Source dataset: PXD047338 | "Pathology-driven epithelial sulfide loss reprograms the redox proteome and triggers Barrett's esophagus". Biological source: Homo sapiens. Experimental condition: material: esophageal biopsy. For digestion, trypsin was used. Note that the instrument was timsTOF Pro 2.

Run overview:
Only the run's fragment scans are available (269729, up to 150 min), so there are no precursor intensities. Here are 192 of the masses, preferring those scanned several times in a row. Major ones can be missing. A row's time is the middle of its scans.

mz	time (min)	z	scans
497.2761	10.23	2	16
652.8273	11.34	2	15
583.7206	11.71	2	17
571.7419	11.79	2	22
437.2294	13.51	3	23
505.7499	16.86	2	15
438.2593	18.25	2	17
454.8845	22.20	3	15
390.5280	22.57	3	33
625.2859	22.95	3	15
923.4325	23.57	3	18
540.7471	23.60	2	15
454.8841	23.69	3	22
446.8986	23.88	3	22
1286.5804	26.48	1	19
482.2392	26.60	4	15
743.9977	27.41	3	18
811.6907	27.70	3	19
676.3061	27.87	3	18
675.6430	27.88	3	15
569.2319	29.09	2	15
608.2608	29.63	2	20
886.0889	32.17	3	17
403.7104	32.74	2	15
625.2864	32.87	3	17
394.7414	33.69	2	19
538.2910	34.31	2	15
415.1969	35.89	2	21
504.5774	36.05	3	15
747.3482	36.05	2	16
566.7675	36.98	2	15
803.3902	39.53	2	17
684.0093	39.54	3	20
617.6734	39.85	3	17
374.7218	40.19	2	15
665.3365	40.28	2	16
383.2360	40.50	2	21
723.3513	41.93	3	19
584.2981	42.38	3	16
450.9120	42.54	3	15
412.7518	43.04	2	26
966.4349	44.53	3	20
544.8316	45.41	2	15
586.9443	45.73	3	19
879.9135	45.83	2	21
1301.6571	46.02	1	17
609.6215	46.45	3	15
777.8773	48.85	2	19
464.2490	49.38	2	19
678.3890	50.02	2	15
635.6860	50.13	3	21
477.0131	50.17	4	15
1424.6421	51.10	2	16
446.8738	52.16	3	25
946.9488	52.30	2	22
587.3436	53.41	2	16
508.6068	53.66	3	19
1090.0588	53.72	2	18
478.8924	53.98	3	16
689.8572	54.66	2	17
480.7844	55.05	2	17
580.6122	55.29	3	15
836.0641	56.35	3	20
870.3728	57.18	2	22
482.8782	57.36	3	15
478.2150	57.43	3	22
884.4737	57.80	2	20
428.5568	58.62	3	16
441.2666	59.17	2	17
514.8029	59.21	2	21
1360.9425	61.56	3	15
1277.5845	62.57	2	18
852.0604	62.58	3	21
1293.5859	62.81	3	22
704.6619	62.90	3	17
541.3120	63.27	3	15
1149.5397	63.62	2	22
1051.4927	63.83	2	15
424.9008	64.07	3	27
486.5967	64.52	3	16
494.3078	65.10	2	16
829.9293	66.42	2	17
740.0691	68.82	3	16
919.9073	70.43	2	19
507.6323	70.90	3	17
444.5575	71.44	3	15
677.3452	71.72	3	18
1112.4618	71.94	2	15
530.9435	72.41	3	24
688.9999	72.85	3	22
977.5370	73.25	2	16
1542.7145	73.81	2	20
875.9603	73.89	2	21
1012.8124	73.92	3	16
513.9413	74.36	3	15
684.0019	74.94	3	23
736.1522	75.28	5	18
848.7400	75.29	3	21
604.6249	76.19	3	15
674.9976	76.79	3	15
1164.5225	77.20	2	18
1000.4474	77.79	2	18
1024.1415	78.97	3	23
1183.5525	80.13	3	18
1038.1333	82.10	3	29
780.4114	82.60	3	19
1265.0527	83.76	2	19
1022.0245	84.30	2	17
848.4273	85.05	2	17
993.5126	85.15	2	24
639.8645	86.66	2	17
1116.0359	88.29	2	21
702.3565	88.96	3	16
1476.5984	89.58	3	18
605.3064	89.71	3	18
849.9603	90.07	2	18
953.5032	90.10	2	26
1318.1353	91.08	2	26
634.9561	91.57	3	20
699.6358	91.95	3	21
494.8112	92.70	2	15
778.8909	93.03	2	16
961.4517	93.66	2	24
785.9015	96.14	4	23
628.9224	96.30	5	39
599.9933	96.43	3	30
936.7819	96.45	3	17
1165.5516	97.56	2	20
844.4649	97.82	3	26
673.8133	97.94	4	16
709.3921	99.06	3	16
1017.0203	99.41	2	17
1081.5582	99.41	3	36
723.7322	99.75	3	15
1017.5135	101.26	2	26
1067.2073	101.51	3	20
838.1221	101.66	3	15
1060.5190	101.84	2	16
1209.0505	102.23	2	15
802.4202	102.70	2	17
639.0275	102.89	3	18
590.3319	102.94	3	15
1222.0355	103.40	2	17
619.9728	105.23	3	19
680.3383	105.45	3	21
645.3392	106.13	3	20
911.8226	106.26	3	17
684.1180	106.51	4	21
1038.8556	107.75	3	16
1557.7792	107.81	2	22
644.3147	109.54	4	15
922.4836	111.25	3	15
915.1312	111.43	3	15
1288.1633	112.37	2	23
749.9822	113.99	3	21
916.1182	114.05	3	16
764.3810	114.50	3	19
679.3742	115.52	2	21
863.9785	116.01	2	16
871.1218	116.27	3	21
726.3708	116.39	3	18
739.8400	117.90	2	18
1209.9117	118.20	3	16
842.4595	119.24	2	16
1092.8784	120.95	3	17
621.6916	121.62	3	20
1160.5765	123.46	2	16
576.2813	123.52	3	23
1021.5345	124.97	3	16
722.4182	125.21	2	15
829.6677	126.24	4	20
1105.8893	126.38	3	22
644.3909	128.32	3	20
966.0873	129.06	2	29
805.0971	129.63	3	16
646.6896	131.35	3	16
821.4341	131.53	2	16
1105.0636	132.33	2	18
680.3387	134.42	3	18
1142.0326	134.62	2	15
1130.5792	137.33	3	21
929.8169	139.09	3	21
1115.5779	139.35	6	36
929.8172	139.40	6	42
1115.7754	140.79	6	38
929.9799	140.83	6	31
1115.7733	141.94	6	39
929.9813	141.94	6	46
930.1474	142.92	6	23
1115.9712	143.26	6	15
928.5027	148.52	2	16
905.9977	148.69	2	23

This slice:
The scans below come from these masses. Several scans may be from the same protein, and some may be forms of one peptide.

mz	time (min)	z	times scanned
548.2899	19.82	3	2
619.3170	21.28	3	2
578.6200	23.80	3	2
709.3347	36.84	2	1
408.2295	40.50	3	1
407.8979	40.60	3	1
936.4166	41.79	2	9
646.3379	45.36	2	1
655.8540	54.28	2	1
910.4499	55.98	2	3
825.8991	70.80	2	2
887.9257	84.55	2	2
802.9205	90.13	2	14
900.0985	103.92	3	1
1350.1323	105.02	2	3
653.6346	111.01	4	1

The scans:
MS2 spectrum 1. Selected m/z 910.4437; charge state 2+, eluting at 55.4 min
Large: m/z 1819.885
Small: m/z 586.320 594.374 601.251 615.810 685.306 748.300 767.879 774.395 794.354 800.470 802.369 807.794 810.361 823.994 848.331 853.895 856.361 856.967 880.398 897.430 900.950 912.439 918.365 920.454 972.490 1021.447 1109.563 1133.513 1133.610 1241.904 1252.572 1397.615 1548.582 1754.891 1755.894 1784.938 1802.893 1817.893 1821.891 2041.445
Possible peptides:
#1 AISSNM(ox)REDITYLYK (prob. 0.90)
From: Protein-glutamine gamma-glutamyltransferase K (TGM1, P22735)
Assigned peaks: 586.320 (y4) | 800.470 (y6) | 1133.513 (b10) | 1397.615 (b12) | 1819.885 (prec)

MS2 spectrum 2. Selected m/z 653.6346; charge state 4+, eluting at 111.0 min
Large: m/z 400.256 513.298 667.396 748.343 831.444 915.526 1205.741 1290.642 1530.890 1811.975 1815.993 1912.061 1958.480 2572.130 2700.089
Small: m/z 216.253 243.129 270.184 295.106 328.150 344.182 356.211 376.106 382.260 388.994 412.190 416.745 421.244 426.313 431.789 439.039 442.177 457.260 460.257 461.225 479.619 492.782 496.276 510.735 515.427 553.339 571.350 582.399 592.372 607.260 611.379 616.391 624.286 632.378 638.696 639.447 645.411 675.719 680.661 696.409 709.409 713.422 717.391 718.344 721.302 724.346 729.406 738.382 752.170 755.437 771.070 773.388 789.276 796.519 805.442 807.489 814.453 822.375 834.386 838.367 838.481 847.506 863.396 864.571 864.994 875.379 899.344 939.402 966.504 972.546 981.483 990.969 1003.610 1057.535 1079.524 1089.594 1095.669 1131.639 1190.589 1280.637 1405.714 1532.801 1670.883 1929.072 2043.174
Possible peptides:
#1 ITLELLIGNNPEVGKGTHVIIPVGK (prob. 0.90)
From: Protein-glutamine gamma-glutamyltransferase K (TGM1, P22735)
Assigned peaks: 344.182 (int TLE) | 400.256 (y4) | 457.260 (b4) | 796.519 (b7) | 814.453 (y16-17(2+)) | 1003.610 (y10-17) | 1205.741 (y12) | 1530.890 (y15) | 1815.993 (y18) | 1912.061 (y19-17) | 1929.072 (y19)

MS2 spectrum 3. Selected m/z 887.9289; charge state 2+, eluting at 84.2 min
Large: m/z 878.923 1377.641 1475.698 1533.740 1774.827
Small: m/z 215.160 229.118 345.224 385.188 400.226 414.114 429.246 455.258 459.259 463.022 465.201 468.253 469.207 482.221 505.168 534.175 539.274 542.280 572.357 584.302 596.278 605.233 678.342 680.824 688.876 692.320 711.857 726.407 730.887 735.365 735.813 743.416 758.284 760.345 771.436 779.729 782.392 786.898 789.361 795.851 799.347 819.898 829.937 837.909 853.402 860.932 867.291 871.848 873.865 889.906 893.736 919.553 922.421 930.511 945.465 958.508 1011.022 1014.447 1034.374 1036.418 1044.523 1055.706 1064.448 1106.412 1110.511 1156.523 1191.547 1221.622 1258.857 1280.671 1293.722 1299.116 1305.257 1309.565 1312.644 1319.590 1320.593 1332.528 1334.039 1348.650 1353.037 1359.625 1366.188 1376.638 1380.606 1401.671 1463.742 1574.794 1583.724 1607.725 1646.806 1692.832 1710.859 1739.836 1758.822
Possible peptides:
#1 ELGVGQM(ox)DWGNNLGLR (prob. 0.99)
From: 182 kDa tankyrase-1-binding protein (TNKS1BP1, Q9C0C2)
Assigned peaks: 345.224 (y3) | 572.357 (y5) | 584.302 (b6) | 596.278 (y10(2+)) | 743.416 (y7) | 878.923 (prec-18(2+)) | 1014.447 (b9-18) | 1044.523 (y9) | 1191.547 (y10) | 1312.644 (y12-64) | 1319.590 (y11) | 1359.625 (y12-17) | 1376.638 (y12) | 1475.698 (y13) | 1583.724 (b15-17)

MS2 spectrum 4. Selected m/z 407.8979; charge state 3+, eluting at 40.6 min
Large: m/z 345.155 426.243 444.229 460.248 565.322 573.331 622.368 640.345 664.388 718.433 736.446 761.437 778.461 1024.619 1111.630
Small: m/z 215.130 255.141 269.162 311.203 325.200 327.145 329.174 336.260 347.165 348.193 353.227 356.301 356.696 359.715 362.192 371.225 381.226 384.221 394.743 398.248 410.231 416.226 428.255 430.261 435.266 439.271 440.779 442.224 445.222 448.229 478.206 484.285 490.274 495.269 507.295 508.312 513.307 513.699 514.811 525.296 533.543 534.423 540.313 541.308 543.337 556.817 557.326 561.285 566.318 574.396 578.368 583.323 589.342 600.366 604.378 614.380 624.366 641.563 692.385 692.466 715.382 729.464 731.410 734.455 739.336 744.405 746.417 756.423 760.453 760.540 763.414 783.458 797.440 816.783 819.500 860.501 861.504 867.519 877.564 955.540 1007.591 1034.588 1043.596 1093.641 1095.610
Possible peptides:
#1 QS(-h2o)FVPVRPGPR (prob. 0.85)
From: Protein-glutamine gamma-glutamyltransferase K (TGM1, P22735)
Assigned peaks: 255.141 (y2-17) | 327.145 (b3-18) | 345.155 (b3) | 353.227 (int PVR) | 381.226 (y7-17(2+)) | 416.226 (a4) | 426.243 (y4) | 439.271 (y8(2+)) | 444.229 (b4) | 565.322 (y5-17) | 640.345 (b6) | 664.388 (y6-17) | 761.437 (y7-17) | 778.461 (y7) | 860.501 (y8-17) | 1007.591 (y9-17) | 1024.619 (y9) | 1093.641 (y10)

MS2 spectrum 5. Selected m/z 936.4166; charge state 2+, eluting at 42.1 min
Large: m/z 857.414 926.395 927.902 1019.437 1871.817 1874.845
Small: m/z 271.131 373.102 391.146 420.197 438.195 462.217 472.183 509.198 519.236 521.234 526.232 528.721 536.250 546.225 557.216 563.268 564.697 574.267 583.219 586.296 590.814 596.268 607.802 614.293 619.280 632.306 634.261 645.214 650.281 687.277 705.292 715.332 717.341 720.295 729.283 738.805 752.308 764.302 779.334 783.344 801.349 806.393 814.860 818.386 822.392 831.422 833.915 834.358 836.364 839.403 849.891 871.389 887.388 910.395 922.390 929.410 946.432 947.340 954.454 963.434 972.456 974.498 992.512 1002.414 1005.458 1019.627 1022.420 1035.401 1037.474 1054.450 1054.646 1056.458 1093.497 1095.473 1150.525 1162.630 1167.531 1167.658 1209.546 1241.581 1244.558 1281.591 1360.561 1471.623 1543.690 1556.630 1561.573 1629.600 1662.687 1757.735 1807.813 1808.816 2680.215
Possible peptides:
#1 ISENM(ox)NLQFENQM(ox)NK (prob. 0.99)
From: Cell division cycle and apoptosis regulator protein 1 (CCAR1, Q8IX12)
Assigned peaks: 536.250 (y4) | 586.296 (y5-64) | 650.281 (y5) | 687.277 (b6-18) | 705.292 (b6) | 715.332 (y6-64) | 779.334 (y6) | 801.349 (b7-17) | 818.386 (b7) | 836.364 (y13(2+)) | 926.395 (y7) | 927.902 (prec-17(2+)) | 929.410 (b8-17) | 946.432 (b8) | 1054.450 (y8) | 1093.497 (b9) | 1150.525 (y9-17) | 1167.531 (y9) | 1281.591 (y10) | 1871.817 (prec)

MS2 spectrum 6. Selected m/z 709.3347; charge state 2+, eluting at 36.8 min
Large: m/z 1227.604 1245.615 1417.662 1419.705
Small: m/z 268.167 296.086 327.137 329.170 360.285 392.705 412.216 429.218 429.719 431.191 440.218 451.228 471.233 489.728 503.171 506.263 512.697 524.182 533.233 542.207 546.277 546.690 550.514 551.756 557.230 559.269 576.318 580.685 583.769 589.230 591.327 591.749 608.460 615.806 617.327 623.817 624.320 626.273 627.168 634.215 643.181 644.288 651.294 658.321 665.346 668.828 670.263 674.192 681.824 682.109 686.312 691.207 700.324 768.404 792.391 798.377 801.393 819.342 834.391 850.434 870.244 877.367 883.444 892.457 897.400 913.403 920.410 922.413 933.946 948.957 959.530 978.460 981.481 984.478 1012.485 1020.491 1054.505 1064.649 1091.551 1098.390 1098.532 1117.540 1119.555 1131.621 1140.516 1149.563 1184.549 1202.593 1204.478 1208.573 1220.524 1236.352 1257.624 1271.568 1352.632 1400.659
Possible peptides:
#1 GDPGLGERDWTSK (prob. 0.99)
From: 182 kDa tankyrase-1-binding protein (TNKS1BP1, Q9C0C2)
Assigned peaks: 268.167 (int PGL) | 412.216 (a5) | 440.218 (b5) | 489.728 (y8(2+)) | 533.233 (b10-18(2+)) | 546.277 (y9(2+)) | 583.769 (b11-18(2+)) | 626.273 (b7) | 700.324 (prec-18(2+)) | 792.391 (y6) | 897.400 (b9) | 978.460 (y8) | 1091.551 (y9) | 1184.549 (b11) | 1227.604 (y11-18) | 1245.615 (y11) | 1271.568 (b12) | 1417.662 (prec)

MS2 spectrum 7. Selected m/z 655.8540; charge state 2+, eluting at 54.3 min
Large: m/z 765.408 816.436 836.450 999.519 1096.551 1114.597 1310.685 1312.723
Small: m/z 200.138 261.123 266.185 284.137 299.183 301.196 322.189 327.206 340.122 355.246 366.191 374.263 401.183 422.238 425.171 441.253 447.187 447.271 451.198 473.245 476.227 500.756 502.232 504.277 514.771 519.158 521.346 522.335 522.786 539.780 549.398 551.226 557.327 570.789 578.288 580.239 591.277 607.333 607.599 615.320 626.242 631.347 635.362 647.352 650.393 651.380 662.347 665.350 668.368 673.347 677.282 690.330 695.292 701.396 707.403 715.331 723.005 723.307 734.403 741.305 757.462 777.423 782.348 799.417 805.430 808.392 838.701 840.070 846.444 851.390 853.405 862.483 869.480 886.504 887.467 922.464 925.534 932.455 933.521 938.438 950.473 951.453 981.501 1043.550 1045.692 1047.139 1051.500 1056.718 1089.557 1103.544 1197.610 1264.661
Possible peptides:
#1 LTPYADEFKVK (prob. 0.99)
From: Apolipoprotein A-IV (APOA4, P06727)
Assigned peaks: 447.187 (int PYAD) | 504.277 (int EFKV) | 521.346 (y4) | 539.780 (y9-18(2+)) | 647.352 (prec-17(2+)) | 650.393 (y5) | 765.408 (y6) | 836.450 (y7) | 981.501 (y8-18) | 999.519 (y8) | 1096.551 (y9) | 1197.610 (y10)

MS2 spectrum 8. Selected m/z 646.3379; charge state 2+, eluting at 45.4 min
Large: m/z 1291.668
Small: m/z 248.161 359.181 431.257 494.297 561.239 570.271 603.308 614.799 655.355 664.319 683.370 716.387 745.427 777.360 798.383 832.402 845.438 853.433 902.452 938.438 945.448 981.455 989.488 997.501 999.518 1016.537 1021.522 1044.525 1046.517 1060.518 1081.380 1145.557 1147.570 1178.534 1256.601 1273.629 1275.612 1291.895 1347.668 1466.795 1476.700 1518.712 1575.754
Possible peptides:
#1 NRNNALDFVTK (prob. 0.99)
From: Apolipoprotein B-100 (APOB, P04114)
Assigned peaks: 248.161 (y2) | 494.297 (y4) | 570.271 (b5) | 683.370 (b6) | 798.383 (b7) | 945.448 (b8) | 1021.522 (y9) | 1044.525 (b9) | 1145.557 (b10) | 1291.668 (prec)

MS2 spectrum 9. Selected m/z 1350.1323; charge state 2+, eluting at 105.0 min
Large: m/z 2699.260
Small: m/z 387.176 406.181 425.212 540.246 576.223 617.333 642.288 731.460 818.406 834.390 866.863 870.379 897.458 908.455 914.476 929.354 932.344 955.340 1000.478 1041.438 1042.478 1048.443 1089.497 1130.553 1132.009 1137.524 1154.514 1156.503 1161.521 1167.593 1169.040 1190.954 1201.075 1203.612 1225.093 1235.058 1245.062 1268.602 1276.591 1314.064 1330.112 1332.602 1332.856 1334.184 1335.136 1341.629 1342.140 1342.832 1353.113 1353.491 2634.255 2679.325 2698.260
Possible peptides:
#1 VISAM(ox)VNSLDDN(deam)GVLIGNWSGDYSR (prob. 0.50)
#2 VISAM(ox)VNSLDDNGVLIGNWSGDYSR selected as M+1 (prob. 0.10)
From: Protein-glutamine gamma-glutamyltransferase K (TGM1, P22735), if the peptide is right
Assigned peaks (top candidate): 425.212 (y3) | 540.246 (y4) | 617.333 (b6) | 818.406 (b8) | 870.379 (y7) | 914.476 (b9-17) | 1041.438 (y9) | 1154.514 (y10) | 1156.503 (y21-17(2+)) | 1235.058 (y23-18(2+)) | 1276.591 (b12) | 1341.629 (prec-17(2+)) | 2699.260 (prec)

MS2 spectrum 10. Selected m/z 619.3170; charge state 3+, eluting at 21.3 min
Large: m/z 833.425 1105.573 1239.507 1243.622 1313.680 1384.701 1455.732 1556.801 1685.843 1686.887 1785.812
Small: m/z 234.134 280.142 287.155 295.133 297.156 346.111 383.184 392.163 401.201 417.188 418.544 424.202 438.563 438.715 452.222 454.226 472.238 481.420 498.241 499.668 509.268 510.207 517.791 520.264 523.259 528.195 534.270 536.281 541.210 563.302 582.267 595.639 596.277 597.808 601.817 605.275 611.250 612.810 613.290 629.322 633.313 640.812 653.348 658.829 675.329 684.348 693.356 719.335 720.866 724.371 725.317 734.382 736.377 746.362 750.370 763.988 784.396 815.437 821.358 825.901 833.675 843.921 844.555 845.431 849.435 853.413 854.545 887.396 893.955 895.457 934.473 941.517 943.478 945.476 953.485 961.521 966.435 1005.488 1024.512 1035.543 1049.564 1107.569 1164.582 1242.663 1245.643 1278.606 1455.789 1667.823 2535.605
Possible peptides:
#1 AVETAAAHGSKPNVYANR (prob. 0.99)
From: Protein-glutamine gamma-glutamyltransferase K (TGM1, P22735)
Assigned peaks: 280.142 (int AAH) | 401.201 (b4) | 454.226 (b5-18) | 472.238 (b5) | 523.259 (y4) | 595.639 (y17(3+)) | 612.810 (y11-18(2+)) | 658.829 (b14-17(2+)) | 684.348 (y13-17(2+)) | 719.335 (y6-17) | 736.377 (y6) | 784.396 (b16(2+)) | 833.425 (y7) | 961.521 (y8) | 1105.573 (y10) | 1313.680 (y12) | 1384.701 (y13) | 1455.732 (y14) | 1556.801 (y15) | 1667.823 (y16-18) | 1685.843 (y16)

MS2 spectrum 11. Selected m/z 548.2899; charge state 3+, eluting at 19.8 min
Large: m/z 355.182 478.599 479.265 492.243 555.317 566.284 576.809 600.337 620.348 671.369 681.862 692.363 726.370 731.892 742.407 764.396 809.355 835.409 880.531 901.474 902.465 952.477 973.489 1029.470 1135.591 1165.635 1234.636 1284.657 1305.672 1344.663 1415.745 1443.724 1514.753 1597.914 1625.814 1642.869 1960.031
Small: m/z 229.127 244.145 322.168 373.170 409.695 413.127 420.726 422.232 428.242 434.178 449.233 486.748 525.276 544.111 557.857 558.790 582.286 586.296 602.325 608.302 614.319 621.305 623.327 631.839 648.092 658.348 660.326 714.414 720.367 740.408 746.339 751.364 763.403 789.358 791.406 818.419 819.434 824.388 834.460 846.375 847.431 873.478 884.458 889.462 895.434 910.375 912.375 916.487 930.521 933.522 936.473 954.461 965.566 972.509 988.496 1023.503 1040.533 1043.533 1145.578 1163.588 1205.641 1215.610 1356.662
Possible peptides:
#1 KAVETAAAHGSKPNVY (prob. 0.99)
From: Protein-glutamine gamma-glutamyltransferase K (TGM1, P22735)
Assigned peaks: 373.170 (int ETAA) | 428.242 (b4) | 486.748 (y9(2+)) | 492.243 (y4) | 600.337 (b6) | 608.302 (y12(2+)) | 620.348 (y5) | 671.369 (b7) | 681.862 (b14(2+)) | 714.414 (a8) | 742.407 (b8) | 764.396 (y7) | 936.473 (b10) | 954.461 (y9-18) | 972.509 (y9) | 1023.503 (b11) | 1043.533 (y10) | 1215.610 (y12) | 1344.663 (y13) | 1443.724 (y14) | 1514.753 (y15)

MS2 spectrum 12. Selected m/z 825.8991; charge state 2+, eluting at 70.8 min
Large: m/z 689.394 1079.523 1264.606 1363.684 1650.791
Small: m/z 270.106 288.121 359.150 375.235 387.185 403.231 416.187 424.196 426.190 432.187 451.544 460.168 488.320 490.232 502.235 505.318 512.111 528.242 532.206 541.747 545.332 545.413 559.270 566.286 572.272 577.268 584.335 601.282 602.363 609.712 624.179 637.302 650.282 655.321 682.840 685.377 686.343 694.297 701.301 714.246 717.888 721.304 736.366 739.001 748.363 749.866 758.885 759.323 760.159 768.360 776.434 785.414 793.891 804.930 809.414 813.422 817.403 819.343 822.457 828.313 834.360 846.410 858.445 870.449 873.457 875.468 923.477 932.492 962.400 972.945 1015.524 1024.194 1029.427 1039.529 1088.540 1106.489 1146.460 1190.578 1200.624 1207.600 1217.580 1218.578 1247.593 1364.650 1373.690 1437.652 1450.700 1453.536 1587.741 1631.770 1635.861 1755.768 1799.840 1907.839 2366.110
Possible peptides:
#1 ESAVGQM(ox)GWSGGLSLR (prob. 0.99)
From: 182 kDa tankyrase-1-binding protein (TNKS1BP1, Q9C0C2)
Assigned peaks: 270.106 (b3-18) | 288.121 (b3) | 375.235 (y3) | 387.185 (b4) | 426.190 (b5-18) | 488.320 (y4) | 545.332 (y5) | 572.272 (b6) | 602.363 (y6) | 689.394 (y7) | 701.301 (b7-18) | 858.445 (y8-17) | 875.468 (y8) | 932.492 (y9) | 962.400 (b9) | 1079.523 (y10) | 1146.460 (b12-17) | 1190.578 (y11-17) | 1207.600 (y11) | 1247.593 (y12-17) | 1264.606 (y12) | 1363.684 (y13) | 1650.791 (prec)

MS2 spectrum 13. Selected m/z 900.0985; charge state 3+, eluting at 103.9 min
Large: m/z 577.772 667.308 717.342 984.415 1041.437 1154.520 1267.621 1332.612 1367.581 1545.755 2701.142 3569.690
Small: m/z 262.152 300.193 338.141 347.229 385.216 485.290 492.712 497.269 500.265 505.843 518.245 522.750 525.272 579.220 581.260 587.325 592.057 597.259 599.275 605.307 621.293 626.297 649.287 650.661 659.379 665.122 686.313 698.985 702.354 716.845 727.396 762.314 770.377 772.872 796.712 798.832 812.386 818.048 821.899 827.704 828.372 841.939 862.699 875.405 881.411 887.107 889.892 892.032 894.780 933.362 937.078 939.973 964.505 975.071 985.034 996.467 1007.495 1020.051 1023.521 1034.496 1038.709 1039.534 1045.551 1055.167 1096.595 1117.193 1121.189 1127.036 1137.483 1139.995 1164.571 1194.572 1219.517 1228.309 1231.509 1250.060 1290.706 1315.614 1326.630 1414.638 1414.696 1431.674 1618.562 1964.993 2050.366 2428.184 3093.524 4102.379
Possible peptides:
#1 VISAM(ox)VNSLDDNGVLIGNWSGDYSR (prob. 0.90)
From: Protein-glutamine gamma-glutamyltransferase K (TGM1, P22735)
Assigned peaks: 262.152 (y2) | 300.193 (b3) | 492.712 (y8(2+)) | 577.772 (y10(2+)) | 597.259 (y5) | 875.405 (y16-18(2+)) | 984.415 (y8) | 1041.437 (y9) | 1137.483 (y10-17) | 1154.520 (y10) | 1267.621 (y11) | 1332.612 (b13) | 1414.638 (b14-17) | 1431.674 (b14)

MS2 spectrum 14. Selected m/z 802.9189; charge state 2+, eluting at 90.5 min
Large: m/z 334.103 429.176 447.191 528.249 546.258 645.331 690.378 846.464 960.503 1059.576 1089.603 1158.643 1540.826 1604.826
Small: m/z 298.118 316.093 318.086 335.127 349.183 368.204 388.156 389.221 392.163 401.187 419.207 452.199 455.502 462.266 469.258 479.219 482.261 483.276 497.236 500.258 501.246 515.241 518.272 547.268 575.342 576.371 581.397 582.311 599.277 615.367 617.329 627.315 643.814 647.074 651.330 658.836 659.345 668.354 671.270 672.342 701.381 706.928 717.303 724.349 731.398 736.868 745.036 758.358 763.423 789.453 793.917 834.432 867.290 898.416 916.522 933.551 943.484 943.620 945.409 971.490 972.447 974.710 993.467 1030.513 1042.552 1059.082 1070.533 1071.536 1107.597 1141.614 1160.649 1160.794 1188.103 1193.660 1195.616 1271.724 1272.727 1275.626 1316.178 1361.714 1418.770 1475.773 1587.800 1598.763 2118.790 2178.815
Possible peptides:
#1 EGM(ox)LVVNGVDLLSSR (prob. 0.99)
From: Protein-glutamine gamma-glutamyltransferase K (TGM1, P22735)
Assigned peaks: 316.093 (b3-18) | 334.103 (b3) | 349.183 (y3) | 429.176 (b4-18) | 447.191 (b4) | 462.266 (y4) | 482.261 (b5-64) | 528.249 (b5-18) | 546.258 (b5) | 575.342 (y5) | 617.329 (a6) | 627.315 (b6-18) | 645.331 (b6) | 690.378 (y6) | 701.381 (y13-17(2+)) | 789.453 (y7) | 793.917 (prec-18(2+)) | 846.464 (y8) | 898.416 (b9-17) | 943.484 (y9-17) | 960.503 (y9) | 1042.552 (y10-17) | 1059.576 (y10) | 1141.614 (y11-17) | 1158.643 (y11) | 1271.724 (y12) | 1272.727 (y12 13C) | 1418.770 (y13) | 1475.773 (y14) | 1604.826 (prec)

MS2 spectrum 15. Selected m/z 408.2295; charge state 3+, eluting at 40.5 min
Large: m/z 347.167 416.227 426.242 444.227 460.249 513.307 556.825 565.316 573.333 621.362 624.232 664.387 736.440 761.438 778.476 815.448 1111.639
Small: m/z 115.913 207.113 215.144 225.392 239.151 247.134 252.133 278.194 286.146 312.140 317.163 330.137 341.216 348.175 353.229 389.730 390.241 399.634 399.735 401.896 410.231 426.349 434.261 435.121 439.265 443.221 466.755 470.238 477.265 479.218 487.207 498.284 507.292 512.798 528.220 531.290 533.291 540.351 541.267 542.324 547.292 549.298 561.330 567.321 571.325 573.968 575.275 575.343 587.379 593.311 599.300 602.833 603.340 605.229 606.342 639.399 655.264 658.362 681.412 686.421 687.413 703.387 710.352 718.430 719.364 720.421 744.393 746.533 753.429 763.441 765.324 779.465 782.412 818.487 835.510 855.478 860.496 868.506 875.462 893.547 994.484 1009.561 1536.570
Against scan 4, the neutral mass is about 0.99 Da heavier. Recurring here: scan 4's y4, y7 and y8(2+).
Possible peptides:
#1 (pyro)-QSFVPVRPGPR (prob. 0.99)
From: Protein-glutamine gamma-glutamyltransferase K (TGM1, P22735)
Assigned peaks: 252.133 (int PGP) | 341.216 (y6(2+)) | 353.229 (int PVR) | 389.730 (y7(2+)) | 426.242 (y4) | 439.265 (y8(2+)) | 512.798 (y9(2+)) | 565.316 (y5-17) | 664.387 (y6-17) | 681.412 (y6) | 761.438 (y7-17) | 778.476 (y7) | 860.496 (y8-17) | 1111.639 (y10)

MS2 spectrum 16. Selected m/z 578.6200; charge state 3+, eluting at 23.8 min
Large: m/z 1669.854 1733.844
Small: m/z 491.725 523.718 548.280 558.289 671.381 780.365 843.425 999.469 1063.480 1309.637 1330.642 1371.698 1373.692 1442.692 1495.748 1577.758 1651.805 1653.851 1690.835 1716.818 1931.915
Possible peptides:
#1 RGM(ox)PYGGRGDPVNVSR (prob. 0.90)
From: Protein-glutamine gamma-glutamyltransferase K (TGM1, P22735)
Assigned peaks: 523.718 (b10-17(2+)) | 548.280 (y11-18(2+)) | 671.381 (y6) | 780.365 (b15(2+)) | 843.425 (y8) | 999.469 (b10-64) | 1063.480 (b10) | 1309.637 (b13-64) | 1373.692 (y13) | 1577.758 (y15) | 1733.844 (prec)

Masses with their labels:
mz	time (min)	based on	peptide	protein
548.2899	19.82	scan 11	KAVETAAAHGSKPNVY	TGM1
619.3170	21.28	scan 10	AVETAAAHGSKPNVYANR	TGM1
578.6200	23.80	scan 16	RGM(ox)PYGGRGDPVNVSR	TGM1
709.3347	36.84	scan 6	GDPGLGERDWTSK	TNKS1BP1
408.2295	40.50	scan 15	(pyro)-QSFVPVRPGPR	TGM1
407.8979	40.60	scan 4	QS(-h2o)FVPVRPGPR	TGM1
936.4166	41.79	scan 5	ISENM(ox)NLQFENQM(ox)NK	CCAR1
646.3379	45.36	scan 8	NRNNALDFVTK	APOB
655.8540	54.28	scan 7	LTPYADEFKVK	APOA4
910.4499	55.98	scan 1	AISSNM(ox)REDITYLYK	TGM1
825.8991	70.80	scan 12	ESAVGQM(ox)GWSGGLSLR	TNKS1BP1
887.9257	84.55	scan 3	ELGVGQM(ox)DWGNNLGLR	TNKS1BP1
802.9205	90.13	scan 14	EGM(ox)LVVNGVDLLSSR	TGM1
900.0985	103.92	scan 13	VISAM(ox)VNSLDDNGVLIGNWSGDYSR	TGM1
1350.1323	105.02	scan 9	VISAM(ox)VNSLDDN(deam)GVLIGNWSGDYSR (uncertain)	TGM1, if the peptide is right
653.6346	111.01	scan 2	ITLELLIGNNPEVGKGTHVIIPVGK	TGM1

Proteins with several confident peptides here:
- Scans 1, 2, 4, 10, 11, 13, 14, 15 and 16: 8 peptides of Protein-glutamine gamma-glutamyltransferase K (TGM1, P22735). These scans cover residues 107-121, 163-187, 308-348, 531-545, 555-573 and 754-764 of its 817 residues. Scan 9 may belong here too.
- Scans 3, 6 and 12: 3 peptides of 182 kDa tankyrase-1-binding protein (TNKS1BP1, Q9C0C2). These scans cover residues 765-777, 1186-1201 and 1303-1318 of its 1729 residues.